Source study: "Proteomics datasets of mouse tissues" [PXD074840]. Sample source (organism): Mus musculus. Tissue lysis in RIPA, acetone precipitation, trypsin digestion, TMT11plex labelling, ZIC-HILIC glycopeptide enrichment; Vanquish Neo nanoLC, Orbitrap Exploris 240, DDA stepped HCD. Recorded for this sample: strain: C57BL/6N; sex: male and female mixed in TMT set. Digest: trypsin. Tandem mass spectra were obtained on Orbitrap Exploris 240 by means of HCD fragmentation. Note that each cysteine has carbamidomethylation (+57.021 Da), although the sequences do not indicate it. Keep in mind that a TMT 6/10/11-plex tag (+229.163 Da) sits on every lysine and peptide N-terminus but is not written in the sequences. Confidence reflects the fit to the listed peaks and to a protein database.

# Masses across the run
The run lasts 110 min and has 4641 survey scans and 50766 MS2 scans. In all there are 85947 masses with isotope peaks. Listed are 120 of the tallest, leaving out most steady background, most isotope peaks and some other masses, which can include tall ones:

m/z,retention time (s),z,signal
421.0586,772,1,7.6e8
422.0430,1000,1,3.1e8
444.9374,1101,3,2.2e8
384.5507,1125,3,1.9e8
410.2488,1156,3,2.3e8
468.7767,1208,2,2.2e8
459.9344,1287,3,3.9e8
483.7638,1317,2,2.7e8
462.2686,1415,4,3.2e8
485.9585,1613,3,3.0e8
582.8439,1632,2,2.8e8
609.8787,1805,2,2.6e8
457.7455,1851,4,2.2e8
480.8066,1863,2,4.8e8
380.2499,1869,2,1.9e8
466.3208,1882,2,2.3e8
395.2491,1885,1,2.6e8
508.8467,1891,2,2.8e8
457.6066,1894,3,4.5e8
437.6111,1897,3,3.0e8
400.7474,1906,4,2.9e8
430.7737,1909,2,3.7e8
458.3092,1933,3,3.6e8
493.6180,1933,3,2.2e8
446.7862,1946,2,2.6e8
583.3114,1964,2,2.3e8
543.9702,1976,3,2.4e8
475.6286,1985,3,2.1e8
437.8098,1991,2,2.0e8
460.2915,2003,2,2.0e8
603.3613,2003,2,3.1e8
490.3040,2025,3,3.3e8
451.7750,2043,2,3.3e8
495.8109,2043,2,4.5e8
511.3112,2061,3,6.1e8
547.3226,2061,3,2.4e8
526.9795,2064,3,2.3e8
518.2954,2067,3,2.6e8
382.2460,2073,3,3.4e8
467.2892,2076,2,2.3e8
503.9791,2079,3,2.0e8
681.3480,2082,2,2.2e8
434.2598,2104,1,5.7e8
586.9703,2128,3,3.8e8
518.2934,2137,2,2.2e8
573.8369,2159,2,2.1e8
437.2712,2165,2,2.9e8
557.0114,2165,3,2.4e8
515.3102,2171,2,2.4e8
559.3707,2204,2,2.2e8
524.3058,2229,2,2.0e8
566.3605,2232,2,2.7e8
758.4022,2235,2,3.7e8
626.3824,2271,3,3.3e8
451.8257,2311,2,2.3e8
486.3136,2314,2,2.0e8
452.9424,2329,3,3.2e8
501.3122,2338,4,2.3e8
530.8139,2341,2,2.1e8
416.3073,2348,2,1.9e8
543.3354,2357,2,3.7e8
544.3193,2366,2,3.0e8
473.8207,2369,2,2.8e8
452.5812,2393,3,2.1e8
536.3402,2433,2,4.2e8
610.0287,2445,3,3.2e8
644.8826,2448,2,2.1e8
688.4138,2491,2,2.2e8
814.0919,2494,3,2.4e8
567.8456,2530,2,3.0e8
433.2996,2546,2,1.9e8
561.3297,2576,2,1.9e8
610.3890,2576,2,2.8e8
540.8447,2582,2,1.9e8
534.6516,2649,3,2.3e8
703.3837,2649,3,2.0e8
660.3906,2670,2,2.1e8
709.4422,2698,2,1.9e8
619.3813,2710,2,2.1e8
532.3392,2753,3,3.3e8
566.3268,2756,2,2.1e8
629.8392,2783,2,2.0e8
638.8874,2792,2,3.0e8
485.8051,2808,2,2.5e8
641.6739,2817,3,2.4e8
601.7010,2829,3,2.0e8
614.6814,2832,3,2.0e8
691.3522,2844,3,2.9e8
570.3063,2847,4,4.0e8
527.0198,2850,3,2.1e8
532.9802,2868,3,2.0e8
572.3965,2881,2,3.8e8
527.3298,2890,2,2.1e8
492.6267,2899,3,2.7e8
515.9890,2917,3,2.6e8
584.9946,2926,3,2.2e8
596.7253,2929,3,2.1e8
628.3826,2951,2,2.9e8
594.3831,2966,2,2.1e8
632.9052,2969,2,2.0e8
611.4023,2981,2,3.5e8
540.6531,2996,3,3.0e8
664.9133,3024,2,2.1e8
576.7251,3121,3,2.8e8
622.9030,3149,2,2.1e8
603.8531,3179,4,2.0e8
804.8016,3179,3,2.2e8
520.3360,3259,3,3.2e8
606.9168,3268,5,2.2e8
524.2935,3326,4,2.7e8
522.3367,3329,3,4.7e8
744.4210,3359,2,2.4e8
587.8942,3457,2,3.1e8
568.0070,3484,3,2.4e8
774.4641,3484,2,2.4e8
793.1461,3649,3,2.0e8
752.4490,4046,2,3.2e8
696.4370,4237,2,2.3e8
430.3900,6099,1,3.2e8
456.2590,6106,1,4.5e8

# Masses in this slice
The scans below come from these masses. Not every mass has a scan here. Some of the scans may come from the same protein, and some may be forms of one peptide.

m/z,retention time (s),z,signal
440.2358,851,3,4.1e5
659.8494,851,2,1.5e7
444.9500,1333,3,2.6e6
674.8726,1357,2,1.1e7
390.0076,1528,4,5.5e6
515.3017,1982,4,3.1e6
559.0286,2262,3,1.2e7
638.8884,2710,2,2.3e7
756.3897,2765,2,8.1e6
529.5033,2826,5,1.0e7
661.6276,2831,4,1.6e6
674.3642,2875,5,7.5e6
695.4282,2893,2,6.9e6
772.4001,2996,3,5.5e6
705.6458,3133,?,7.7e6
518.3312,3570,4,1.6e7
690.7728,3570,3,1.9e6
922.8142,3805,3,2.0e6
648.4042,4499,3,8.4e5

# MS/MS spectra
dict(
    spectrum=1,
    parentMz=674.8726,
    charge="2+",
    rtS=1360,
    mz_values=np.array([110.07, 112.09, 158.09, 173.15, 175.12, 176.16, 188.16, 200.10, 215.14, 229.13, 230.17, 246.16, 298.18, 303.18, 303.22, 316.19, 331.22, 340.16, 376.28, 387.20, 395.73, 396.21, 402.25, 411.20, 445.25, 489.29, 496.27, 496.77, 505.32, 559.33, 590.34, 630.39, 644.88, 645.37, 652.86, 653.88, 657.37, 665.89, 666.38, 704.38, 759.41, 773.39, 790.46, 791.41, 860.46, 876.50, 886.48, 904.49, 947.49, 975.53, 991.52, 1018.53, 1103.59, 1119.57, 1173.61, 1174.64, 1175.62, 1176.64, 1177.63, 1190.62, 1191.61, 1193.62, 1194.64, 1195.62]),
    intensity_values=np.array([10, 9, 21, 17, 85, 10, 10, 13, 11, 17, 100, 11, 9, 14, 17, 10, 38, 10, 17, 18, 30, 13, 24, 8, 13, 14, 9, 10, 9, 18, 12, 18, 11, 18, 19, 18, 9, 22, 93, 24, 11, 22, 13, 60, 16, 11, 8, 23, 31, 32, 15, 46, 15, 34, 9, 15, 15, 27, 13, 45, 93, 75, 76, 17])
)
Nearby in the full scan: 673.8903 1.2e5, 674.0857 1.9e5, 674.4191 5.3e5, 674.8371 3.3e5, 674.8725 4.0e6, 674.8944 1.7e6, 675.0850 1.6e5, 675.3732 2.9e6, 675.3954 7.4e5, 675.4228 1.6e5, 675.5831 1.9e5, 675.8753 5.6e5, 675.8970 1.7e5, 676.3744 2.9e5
Peptide matches:
1. TASTNSIAQAR 0.99
Labelled peaks:
- tag ion, 230.17
- y1, 175.12
- b6, 791.41
- y10, 1018.53
- b1, 331.22
- b8, 975.53
- y9, 947.49
- b2, 402.25
- b5, 704.38
- b7, 904.49
- b6-H2O, 773.39
- y1-NH3, 158.09
- y6, 645.37
- a1, 303.22
- y2-NH3, 229.13
- y8, 860.46
- b9, 1103.59
- b3, 489.29
- y4, 445.25
- b4, 590.34
- y2, 246.16
- y7, 759.41
- a7, 876.50
- immonium R-NH3, 112.09
- b7-H2O, 886.48

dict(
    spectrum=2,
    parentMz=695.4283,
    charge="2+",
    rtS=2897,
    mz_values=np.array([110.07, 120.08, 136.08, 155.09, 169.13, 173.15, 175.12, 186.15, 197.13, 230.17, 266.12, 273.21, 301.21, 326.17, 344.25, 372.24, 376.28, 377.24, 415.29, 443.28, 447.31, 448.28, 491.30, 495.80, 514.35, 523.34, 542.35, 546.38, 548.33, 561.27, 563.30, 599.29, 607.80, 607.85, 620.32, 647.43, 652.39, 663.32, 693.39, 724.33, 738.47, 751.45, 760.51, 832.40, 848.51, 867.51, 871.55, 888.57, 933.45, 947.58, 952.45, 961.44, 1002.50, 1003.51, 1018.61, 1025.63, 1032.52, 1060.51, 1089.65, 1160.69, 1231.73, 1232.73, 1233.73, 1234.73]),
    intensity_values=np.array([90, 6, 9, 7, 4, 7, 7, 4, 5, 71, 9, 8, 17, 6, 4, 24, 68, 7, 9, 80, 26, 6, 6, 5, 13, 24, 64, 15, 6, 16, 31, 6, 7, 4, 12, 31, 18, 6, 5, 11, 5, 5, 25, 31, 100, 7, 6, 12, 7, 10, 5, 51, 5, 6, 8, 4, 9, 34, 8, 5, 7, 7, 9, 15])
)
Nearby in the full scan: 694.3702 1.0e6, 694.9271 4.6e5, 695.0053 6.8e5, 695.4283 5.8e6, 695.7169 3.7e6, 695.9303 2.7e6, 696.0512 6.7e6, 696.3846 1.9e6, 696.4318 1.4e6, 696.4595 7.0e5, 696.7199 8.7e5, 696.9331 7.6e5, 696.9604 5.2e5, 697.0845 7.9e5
Peptide matches:
1. AAAVPVEFK 0.99
Labelled peaks:
- y5, 848.51
- b3, 443.28
- tag ion, 230.17
- y1, 376.28
- b4, 542.35
- b2, 372.24
- y2, 523.34
- y3, 652.39
- b1, 301.21
- a4, 514.35
- y6, 947.58
- a3, 415.29
- y8, 1089.65
- y7, 1018.61
- a1, 273.21
- b7, 867.51
- immonium F, 120.08
- int PVE, 326.17
- int VP, 197.13
- y4, 751.45
- b6, 738.47
- a2, 344.25
- int VP-CO, 169.13
Probably co-isolated: FADGPDEVHQLTVAK (3+), giving y2 447.31, b2 448.28, y3 546.38, b3 563.30, b4 620.32, y4 647.43, y5 760.51, b6 832.40, y6 888.57, b7 961.44, y7 1025.63, b8 1060.51

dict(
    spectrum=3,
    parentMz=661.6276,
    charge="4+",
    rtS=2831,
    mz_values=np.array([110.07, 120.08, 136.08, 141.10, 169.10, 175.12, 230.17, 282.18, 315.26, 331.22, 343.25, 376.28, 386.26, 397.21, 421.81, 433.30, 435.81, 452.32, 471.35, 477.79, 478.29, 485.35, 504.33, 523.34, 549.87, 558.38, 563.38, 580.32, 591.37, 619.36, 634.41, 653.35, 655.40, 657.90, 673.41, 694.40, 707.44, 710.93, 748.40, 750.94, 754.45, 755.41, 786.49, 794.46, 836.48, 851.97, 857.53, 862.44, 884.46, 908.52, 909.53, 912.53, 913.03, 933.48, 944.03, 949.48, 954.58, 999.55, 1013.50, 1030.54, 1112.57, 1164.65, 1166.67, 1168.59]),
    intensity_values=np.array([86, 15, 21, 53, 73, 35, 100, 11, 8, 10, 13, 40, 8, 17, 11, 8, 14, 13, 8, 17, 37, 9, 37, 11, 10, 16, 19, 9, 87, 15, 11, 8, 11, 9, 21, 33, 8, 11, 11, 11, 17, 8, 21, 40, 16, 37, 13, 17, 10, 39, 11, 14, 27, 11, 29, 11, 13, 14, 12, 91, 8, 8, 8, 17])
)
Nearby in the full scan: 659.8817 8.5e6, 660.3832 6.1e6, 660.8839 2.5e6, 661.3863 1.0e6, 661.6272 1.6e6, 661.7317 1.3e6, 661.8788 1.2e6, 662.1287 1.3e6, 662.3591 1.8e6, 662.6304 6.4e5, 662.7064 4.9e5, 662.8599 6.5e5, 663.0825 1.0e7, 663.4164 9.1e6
Peptide matches:
1. HLNLEYHSSMIADAVKK 0.90
Labelled peaks:
- tag ion, 230.17
- immonium H, 110.07
- y1, 376.28
- immonium Y, 136.08
- y10^2, 754.45
- b5, 836.48
- b6, 999.55
- y4^2, 452.32
- y9^2, 710.93
- b4, 707.44

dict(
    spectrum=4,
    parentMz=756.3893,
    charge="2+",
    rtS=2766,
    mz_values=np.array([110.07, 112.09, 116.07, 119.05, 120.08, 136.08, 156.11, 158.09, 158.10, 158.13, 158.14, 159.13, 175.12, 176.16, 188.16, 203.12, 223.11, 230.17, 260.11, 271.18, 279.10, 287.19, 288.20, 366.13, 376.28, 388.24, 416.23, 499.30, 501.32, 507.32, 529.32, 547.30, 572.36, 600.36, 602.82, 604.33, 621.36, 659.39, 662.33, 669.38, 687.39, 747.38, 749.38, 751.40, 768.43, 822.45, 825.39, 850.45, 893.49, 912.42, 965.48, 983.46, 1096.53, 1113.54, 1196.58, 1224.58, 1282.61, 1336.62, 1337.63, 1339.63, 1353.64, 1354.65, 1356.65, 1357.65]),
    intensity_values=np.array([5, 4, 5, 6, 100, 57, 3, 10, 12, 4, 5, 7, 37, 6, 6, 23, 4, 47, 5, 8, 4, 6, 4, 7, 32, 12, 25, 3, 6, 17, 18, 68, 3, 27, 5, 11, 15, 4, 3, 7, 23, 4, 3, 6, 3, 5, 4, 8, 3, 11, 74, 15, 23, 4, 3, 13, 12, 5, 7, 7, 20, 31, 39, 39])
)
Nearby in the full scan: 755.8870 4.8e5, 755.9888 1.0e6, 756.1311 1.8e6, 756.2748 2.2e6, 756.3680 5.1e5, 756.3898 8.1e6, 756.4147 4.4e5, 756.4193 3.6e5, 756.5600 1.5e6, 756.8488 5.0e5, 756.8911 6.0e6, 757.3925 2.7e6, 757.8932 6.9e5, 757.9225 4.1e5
Peptide matches:
1. GELASYDMQLR 0.99
Labelled peaks:
- b7, 965.48
- y4, 547.30
- immonium Y, 136.08
- tag ion, 230.17
- y1, 175.12
- b4, 600.36
- b2, 416.23
- b5, 687.39
- b3, 529.32
- y8, 983.46
- b9, 1224.58
- a2, 388.24
- y7, 912.42
- y1-NH3, 158.09
- y2-NH3, 271.18
- b6, 850.45
- b5-H2O, 669.38
- int SYD, 366.13
- a3, 501.32
- b1, 287.19
- int MQ, 260.11
- a6, 822.45
- parent-H2O^2, 747.38
- y6, 825.39
- int YD, 279.10
- a5, 659.39
- y2, 288.20
- immonium R-NH3, 112.09
- y5, 662.33
- a4, 572.36
- a9, 1196.58

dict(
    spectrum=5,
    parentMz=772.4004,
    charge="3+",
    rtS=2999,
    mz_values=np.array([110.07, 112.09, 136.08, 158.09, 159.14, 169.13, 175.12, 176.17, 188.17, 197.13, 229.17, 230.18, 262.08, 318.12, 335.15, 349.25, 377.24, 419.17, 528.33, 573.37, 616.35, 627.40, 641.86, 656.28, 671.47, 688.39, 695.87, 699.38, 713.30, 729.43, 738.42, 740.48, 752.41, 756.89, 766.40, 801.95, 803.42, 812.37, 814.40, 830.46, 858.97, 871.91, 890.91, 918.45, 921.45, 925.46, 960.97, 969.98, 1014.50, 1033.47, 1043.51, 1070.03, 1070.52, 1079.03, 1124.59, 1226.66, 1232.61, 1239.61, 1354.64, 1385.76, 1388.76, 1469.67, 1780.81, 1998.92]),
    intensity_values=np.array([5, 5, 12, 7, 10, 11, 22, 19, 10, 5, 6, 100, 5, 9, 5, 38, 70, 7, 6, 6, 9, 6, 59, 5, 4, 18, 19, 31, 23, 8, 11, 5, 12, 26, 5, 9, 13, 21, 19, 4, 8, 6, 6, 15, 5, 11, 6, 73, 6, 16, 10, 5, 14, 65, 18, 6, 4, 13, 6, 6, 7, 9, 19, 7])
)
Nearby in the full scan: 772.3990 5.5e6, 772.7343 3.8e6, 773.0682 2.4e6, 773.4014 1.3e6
Peptide matches:
1. FPVDDDDKIVGGYTCR 0.90
Labelled peaks:
- y15^2, 969.98
- b1, 377.24
- y9^2, 641.86
- a1, 349.25
- y10^2, 699.38
- y11^2, 756.89
- y6, 713.30
- y1, 175.12
- y7, 812.37
- y12^2, 814.40
- b8^2, 695.87
- b4, 688.39
- b7, 1033.47
- b6, 918.45
- b5, 803.42
- immonium Y, 136.08
- b9^2, 752.41
- y8, 925.46
- int PV-CO, 169.13
- y2-NH3, 318.12
- b10^2, 801.95
- b12^2, 858.97
- y3-NH3, 419.17
- y1-NH3, 158.09
- y13^2, 871.91
- b3, 573.37
- y15-H2O^2, 960.97
- parent-H2O^3, 766.40
- immonium R-NH3, 112.09
- y5, 656.28
- y2, 335.15
- y14^2, 921.45
- int TC, 262.08
- int PV, 197.13
- b11^2, 830.46

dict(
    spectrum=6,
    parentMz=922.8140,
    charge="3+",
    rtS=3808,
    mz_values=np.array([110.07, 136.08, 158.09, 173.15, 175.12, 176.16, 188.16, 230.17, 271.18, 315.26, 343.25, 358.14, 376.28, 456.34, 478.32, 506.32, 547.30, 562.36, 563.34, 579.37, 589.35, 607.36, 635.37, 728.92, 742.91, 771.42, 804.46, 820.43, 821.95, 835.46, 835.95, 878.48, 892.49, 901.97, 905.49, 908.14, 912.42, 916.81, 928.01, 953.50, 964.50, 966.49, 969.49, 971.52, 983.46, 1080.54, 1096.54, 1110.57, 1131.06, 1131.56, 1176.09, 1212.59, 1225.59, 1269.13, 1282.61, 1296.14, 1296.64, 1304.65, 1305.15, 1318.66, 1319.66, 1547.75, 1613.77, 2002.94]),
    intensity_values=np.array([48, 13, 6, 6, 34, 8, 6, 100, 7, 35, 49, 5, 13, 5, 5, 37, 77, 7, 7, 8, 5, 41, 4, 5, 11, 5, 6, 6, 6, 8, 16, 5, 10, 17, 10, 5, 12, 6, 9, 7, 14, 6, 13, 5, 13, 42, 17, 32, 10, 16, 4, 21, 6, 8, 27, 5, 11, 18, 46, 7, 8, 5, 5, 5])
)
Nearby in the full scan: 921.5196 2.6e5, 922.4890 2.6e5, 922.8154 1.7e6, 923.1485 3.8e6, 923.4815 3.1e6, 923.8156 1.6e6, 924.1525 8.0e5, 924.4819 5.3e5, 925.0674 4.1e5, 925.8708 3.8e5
Against scan 4, this peptide measures about 1254.66 Da heavier. The peaks in common include scan 4's y1, y4, y7 and y8.
Peptide matches:
1. IYTPMEYKGELASYDMQLR 0.99
Labelled peaks:
- tag ion, 230.17
- y4, 547.30
- b1, 343.25
- y16^2, 1080.54
- b3, 607.36
- b2, 506.32
- a1, 315.26
- y1, 175.12
- b15^2, 1110.57
- y11, 1282.61
- y18^2, 1212.59
- y9, 1096.54
- y13^2, 901.97
- y17^2 13C, 1131.56
- b10^2, 835.95
- b6, 964.50
- y8, 983.46
- immonium Y, 136.08
- y7, 912.42
- b8^2, 742.91
- y17^2, 1131.06
- b11^2, 892.49
- b12^2, 928.01
- b5, 835.46
- a3, 579.37
- y2-NH3, 271.18
- parent-H2O^3, 916.81
- y14^2, 966.49
- y1-NH3, 158.09
- y12^2, 820.43
- y10, 1225.59
- a2, 478.32
- b13^2, 971.52
- b3-H2O, 589.35
- b9^2, 771.42
- int PME, 358.14
- b16^2, 1176.09

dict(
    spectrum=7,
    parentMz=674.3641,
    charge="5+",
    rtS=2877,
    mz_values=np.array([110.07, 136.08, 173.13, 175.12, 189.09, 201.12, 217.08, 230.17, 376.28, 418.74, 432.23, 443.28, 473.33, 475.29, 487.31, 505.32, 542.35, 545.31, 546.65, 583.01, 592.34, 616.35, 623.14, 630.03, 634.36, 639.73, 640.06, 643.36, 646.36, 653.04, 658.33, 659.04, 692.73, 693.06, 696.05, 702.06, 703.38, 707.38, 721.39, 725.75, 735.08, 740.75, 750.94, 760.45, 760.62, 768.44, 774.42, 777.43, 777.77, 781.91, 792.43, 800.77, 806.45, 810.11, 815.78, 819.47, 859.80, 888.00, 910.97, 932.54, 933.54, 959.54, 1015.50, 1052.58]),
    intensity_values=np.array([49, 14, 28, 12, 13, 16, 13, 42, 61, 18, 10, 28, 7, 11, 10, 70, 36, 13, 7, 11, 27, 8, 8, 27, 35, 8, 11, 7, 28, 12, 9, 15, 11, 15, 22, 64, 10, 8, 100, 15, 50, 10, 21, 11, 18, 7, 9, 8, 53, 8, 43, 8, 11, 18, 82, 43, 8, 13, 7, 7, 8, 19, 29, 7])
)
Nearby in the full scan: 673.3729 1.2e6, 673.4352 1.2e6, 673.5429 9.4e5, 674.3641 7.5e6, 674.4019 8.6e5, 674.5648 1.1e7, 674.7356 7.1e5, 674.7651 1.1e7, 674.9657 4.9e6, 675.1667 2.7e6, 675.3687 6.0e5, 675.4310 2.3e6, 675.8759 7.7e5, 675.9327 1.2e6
Against scan 2, the neutral mass is about 1977.94 Da heavier. The peaks in common include that scan's b3, b4 and y1.
Peptide matches:
1. AAAVPVEFKEHHLSEVQNMASEEK 0.99
Labelled peaks:
- y4, 721.39
- b18^3, 815.78
- y2, 505.32
- b15^3, 702.06
- y1, 376.28
- b17^3, 777.77
- b16^3, 735.08
- immonium H, 110.07
- y5, 792.43
- b11^2, 819.47
- tag ion, 230.17
- b4, 542.35
- y3, 634.36
- int LS-CO, 173.13
- b3, 443.28
- b13^3, 630.03
- b12^3, 592.34
- b10^2, 750.94
- int PVEFKE, 959.54
- int LS, 201.12
- b14^3, 659.04
- int SE, 217.08
- int SE-CO, 189.09
- b12^2, 888.00
- y2-H2O, 487.31
- y4-H2O, 703.38
- y5-H2O, 774.42
- y3-H2O, 616.35
- b11^3, 546.65
- b15^2, 1052.58

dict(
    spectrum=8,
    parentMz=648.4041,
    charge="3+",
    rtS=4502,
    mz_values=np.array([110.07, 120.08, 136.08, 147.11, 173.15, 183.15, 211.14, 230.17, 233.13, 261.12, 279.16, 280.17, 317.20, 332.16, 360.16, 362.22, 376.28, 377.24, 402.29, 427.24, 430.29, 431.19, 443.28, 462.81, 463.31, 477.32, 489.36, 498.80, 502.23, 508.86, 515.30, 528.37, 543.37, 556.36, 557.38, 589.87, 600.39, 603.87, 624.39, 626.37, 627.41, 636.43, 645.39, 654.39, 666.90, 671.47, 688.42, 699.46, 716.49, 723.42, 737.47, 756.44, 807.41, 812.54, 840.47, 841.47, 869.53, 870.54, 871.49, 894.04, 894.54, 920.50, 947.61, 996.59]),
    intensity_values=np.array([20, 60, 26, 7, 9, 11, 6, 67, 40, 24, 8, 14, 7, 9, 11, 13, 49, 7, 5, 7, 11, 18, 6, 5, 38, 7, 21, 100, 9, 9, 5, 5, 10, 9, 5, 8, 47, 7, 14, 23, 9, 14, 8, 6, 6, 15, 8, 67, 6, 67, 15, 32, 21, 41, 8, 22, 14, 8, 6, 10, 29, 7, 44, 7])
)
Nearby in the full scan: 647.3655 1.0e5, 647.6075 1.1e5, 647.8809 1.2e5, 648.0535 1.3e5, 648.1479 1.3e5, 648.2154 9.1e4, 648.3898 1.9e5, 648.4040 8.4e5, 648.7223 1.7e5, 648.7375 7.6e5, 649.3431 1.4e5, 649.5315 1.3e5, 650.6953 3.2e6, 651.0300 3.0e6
Peptide matches:
1. FFKDPLTFLK 0.99
Labelled peaks:
- b4^2, 498.80
- tag ion, 230.17
- immonium F, 120.08
- y1, 376.28
- y6, 947.61
- y2, 489.36
- y4, 737.47
- y3, 636.43
- b7-H2O^2, 645.39
- b4, 996.59
- b6^2, 603.87
- b1, 377.24
- b7^2, 654.39
Probably co-isolated: GIDYEIVPINLIK (3+), giving b3 515.30, y4 716.49, b5 807.41, b6 920.50

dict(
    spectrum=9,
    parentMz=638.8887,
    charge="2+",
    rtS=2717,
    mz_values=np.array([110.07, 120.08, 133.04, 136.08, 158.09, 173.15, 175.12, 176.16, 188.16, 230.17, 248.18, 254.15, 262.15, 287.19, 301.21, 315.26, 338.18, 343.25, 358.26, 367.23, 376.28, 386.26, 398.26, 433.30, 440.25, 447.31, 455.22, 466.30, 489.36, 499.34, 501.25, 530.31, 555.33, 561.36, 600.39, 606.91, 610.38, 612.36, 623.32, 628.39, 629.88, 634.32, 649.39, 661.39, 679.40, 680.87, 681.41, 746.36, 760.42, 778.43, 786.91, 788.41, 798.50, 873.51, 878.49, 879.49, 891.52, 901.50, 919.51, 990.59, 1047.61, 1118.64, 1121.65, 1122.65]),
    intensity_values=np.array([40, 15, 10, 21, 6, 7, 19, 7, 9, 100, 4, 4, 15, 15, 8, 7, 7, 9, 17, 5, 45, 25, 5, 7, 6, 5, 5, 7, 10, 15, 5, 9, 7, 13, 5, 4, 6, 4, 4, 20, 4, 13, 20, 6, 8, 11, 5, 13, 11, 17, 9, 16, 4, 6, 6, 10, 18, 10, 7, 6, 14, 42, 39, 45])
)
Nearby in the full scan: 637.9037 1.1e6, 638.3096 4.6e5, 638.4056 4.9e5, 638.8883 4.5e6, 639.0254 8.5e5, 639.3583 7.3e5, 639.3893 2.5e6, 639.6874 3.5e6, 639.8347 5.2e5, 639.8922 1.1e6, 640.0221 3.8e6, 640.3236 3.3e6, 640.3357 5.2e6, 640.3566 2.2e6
Peptide matches:
1. GVIECLK 0.99
Labelled peaks:
- tag ion, 230.17
- y1, 376.28
- b2, 386.26
- y3, 649.39
- b4, 628.39
- y5, 891.52
- y4, 778.43
- a2, 358.26
- b5, 788.41
- b1, 287.19
- b3, 499.34
- y4-H2O, 760.42
- immonium C(cam), 133.04
- y2, 489.36
- b6, 901.50
- y5-H2O, 873.51
- y6, 990.59
- b4-H2O, 610.38
- a4, 600.39
- parent-H2O^2, 629.88

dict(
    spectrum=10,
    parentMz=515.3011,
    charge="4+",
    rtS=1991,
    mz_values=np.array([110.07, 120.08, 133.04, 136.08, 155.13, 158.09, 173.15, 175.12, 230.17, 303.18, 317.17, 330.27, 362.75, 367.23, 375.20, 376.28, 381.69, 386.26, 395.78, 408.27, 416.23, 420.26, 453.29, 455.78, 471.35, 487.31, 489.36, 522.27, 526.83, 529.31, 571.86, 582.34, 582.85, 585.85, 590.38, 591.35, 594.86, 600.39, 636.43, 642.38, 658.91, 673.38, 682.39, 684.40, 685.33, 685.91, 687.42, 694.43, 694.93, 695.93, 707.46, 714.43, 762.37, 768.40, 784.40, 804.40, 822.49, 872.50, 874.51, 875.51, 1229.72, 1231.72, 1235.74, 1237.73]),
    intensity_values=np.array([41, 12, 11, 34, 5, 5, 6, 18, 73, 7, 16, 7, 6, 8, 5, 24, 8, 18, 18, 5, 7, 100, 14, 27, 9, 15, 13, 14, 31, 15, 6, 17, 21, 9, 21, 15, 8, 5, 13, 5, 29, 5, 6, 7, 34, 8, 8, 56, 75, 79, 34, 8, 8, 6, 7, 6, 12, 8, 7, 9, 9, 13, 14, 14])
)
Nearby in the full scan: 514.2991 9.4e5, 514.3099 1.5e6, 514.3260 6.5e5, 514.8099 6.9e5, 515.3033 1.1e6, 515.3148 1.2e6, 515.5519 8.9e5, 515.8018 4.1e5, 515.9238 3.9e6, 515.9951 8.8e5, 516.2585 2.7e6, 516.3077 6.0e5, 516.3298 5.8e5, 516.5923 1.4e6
Peptide matches: unassigned

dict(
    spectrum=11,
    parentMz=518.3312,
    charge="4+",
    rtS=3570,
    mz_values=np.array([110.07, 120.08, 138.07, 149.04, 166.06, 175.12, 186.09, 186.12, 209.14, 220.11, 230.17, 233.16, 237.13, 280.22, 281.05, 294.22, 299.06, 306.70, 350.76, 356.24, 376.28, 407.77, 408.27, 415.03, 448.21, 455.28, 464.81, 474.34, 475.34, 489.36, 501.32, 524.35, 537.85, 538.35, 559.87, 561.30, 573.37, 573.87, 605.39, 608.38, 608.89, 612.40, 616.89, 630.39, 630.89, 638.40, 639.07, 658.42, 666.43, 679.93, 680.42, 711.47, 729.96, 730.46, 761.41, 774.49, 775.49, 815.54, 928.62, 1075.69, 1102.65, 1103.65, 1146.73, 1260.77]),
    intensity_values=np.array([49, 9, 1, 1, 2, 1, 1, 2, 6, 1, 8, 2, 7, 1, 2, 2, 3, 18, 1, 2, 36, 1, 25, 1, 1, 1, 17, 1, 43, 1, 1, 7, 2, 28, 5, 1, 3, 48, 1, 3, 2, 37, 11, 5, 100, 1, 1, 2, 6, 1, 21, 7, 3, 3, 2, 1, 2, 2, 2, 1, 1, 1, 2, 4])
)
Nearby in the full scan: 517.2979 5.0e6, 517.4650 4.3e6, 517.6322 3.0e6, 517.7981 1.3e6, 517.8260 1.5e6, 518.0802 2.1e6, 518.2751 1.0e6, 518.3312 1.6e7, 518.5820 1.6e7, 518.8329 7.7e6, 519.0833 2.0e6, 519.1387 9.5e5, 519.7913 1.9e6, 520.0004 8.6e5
Peptide matches:
1. KLDLFANVVHVK 0.99
Labelled peaks:
- b7^2, 630.89
- immonium H, 110.07
- b6^2, 573.87
- y2, 475.34
- y3, 612.40
- y1, 376.28
- b5^2, 538.35
- b3^2, 408.27
- b8^2, 680.42
- y3^2, 306.70
- b4^2, 464.81
- immonium F, 120.08
- tag ion, 230.17
- int VH, 237.13
- y4, 711.47
- int VH-CO, 209.14
- b7, 1260.77
- b9^2 13C, 730.46
- b9^2, 729.96
- y4^2, 356.24
- b3, 815.54
- b4, 928.62
- b6, 1146.73
- b1^2, 294.22
- b5, 1075.69
- b2^2, 350.76
- int AN, 186.09

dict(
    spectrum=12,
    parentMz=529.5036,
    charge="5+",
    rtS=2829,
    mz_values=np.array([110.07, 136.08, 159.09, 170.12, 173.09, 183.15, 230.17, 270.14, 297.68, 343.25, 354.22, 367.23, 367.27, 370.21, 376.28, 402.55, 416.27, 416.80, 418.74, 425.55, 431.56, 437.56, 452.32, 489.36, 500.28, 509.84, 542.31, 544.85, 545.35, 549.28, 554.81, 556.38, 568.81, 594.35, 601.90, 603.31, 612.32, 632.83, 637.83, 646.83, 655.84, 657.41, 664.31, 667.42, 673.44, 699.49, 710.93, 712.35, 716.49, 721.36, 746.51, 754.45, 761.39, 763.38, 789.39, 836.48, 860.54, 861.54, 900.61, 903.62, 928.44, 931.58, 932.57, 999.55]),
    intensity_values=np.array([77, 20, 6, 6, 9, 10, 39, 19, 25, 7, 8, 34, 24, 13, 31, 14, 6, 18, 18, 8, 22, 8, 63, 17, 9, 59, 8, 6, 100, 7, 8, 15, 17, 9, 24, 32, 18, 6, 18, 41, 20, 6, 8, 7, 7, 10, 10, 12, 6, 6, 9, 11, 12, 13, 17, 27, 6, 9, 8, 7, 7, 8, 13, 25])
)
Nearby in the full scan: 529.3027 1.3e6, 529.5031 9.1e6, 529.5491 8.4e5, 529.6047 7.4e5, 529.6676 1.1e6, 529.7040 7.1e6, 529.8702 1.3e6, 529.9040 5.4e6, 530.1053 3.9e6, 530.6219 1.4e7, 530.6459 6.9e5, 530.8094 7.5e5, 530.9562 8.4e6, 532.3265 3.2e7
The same neutral mass as scan 3, in a different charge state and at about the same time. The peaks in common include that scan's b5, b6, y1, y4^2, y9^2 and y10^2.
Peptide matches:
1. HLNLEYHSSMIADAVKK 0.99
Labelled peaks:
- y6^2, 545.35
- immonium H, 110.07
- y4^2, 452.32
- y5^2, 509.84
- b9-H2O^2, 646.83
- tag ion, 230.17
- b1, 367.23
- b8-H2O^2, 603.31
- y1, 376.28
- b5, 836.48
- b3^2, 297.68
- b6, 999.55
- y7^2, 601.90
- y2^2, 367.27
- b9^2, 655.84
- immonium Y, 136.08
- y3^2, 416.80
- b8^2, 612.32
- b5^2, 418.74
- b7^2, 568.81
- b10-H2O^2, 712.35
- y10^2, 754.45
- y9^2, 710.93
- b6^2, 500.28
- b3, 594.35
- b4^2, 354.22
- b9^3, 437.56
- y8^2, 667.42
- b10^2, 721.36

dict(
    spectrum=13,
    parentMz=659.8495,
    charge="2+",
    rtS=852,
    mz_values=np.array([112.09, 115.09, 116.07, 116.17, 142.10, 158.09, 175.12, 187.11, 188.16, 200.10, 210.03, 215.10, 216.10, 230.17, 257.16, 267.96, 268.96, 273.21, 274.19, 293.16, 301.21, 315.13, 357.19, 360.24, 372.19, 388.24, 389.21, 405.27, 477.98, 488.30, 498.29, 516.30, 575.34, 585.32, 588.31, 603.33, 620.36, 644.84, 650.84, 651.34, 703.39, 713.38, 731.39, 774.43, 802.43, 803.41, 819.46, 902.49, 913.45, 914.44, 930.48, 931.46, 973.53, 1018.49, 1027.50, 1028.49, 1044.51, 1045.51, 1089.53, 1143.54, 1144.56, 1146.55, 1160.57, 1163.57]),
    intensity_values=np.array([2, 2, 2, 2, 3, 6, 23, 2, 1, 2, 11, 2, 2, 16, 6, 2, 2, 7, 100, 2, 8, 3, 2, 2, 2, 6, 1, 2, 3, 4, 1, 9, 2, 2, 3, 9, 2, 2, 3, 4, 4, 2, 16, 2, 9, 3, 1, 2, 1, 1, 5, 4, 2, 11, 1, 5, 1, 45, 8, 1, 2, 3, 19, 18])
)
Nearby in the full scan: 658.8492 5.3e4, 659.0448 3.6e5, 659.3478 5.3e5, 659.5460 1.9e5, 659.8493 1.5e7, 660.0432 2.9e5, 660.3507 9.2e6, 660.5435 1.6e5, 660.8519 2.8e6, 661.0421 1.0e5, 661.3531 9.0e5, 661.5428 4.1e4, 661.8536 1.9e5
Peptide matches:
1. ASQSQAQDVR 0.99
Labelled peaks:
- y2, 274.19
- b8, 1045.51
- y1, 175.12
- b5, 731.39
- tag ion, 230.17
- y9, 1018.49
- b6, 802.43
- b3, 516.30
- b4, 603.33
- b1, 301.21
- a1, 273.21
- y2-NH3, 257.16
- y1-NH3, 158.09
- b2, 388.24
- b8-NH3, 1028.49
- b7, 930.48
- a5, 703.39
- parent-NH3^2, 651.34
- a3, 488.30
- y8, 931.46
- parent-H2O^2, 650.84
- int AQD, 315.13
- y5, 588.31
- y7, 803.41
- y3-NH3, 372.19
- immonium R-NH3, 112.09
- int SQ, 216.10
- b4-H2O, 585.32
- a6, 774.43
- a2, 360.24
- int DV, 215.10
- a4, 575.34
- a7, 902.49
- b5-H2O, 713.38
- int QA, 200.10
- int DV-CO, 187.11
- b8-H2O, 1027.50
- y3, 389.21
- b3-H2O, 498.29
- b7-NH3, 913.45

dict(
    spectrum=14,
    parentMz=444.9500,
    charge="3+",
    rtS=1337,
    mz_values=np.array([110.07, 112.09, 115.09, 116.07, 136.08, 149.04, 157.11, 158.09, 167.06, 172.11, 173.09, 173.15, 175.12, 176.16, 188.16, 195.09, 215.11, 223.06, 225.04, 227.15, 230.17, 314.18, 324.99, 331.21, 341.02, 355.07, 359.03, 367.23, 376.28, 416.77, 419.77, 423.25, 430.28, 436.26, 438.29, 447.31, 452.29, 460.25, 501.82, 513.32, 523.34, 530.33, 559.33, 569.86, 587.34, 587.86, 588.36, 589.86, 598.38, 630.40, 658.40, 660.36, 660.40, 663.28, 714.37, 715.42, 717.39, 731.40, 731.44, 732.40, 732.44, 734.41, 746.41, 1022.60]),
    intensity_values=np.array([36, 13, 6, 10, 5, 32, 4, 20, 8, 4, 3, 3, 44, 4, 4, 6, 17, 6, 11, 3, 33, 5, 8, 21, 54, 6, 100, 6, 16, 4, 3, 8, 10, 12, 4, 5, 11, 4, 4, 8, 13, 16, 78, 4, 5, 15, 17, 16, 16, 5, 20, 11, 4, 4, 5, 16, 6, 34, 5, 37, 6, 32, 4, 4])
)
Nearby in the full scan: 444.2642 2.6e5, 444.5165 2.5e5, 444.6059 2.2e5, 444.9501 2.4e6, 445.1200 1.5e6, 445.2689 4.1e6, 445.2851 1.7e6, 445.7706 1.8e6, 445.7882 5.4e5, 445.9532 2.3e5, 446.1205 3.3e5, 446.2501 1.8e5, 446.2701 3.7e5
Peptide matches:
1. KGSTAVGVR 0.99
Labelled peaks:
- y1, 175.12
- tag ion, 230.17
- y3, 331.21
- y1-NH3, 158.09
- b7^2, 530.33
- immonium R-NH3, 112.09
- b5^2, 452.29
- y4, 430.28
- y3-NH3, 314.18
- b4^2, 416.77
- y8, 746.41
- b6^2, 501.82
- y1-H2O, 157.11

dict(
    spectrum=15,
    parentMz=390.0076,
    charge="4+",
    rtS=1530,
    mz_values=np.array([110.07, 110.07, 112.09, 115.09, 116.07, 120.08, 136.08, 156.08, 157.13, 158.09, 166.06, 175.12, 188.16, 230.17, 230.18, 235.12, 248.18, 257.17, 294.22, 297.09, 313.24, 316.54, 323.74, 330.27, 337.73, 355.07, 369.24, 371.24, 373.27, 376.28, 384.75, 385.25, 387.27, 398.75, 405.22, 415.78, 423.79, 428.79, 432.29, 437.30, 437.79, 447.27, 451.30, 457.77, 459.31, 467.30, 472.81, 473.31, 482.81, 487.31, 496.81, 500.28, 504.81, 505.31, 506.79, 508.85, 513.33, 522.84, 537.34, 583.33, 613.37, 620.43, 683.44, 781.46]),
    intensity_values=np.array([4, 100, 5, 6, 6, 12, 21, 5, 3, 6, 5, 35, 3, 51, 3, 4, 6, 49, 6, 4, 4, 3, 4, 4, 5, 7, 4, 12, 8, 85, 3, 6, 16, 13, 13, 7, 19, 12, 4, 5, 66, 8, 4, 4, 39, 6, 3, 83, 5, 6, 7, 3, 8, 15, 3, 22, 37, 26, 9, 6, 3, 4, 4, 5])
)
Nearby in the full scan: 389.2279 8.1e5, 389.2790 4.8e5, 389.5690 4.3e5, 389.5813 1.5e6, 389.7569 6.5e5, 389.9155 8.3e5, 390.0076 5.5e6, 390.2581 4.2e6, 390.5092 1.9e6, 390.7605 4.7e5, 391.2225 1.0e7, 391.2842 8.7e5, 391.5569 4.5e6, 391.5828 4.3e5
Peptide matches:
1. SKVTAVHK 0.99
Labelled peaks:
- immonium H, 110.07
- y1, 376.28
- b5^2, 473.31
- b4^2, 437.79
- tag ion, 230.17
- y2^2, 257.17
- y2, 513.33
- b6^2, 522.84
- b3^2, 387.27
- b4-H2O^2, 428.79
- b2^2, 337.73
- y4, 683.44

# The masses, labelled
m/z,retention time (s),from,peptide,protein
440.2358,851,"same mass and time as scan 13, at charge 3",ASQSQAQDVR,Idh3b
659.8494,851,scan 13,ASQSQAQDVR,Idh3b
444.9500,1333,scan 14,KGSTAVGVR,Psma7
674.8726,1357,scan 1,TASTNSIAQAR,Gng12
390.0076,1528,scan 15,SKVTAVHK,Idh3b
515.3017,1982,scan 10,unlabelled,-
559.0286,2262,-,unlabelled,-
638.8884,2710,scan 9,GVIECLK,Idh3b
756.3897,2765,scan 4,GELASYDMQLR,Idh3b
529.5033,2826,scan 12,HLNLEYHSSMIADAVKK,Idh3b
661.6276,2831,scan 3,HLNLEYHSSMIADAVKK,Idh3b
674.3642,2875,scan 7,AAAVPVEFKEHHLSEVQNMASEEK,Idh3b
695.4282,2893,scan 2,AAAVPVEFK,Idh3b
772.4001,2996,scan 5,FPVDDDDKIVGGYTCR,Try4 (or a close relative)
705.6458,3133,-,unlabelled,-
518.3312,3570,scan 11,KLDLFANVVHVK,Idh3b
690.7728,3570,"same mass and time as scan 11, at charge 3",KLDLFANVVHVK,Idh3b
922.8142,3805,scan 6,IYTPMEYKGELASYDMQLR,Idh3b
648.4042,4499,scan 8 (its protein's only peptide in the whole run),FFKDPLTFLK,Cyp7b1 (rests on one peptide)

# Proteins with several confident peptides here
- Scans 2, 3, 4, 6, 7, 9, 11, 12, 13 and 15: 9 peptides of Isocitrate dehydrogenase [NAD] subunit, mitochondrial (Idh3b, Q91VA7). These scans cover residues 34-43, 72-95, 114-132, 134-145, 180-186, 210-217 and 334-350 of its 384 residues.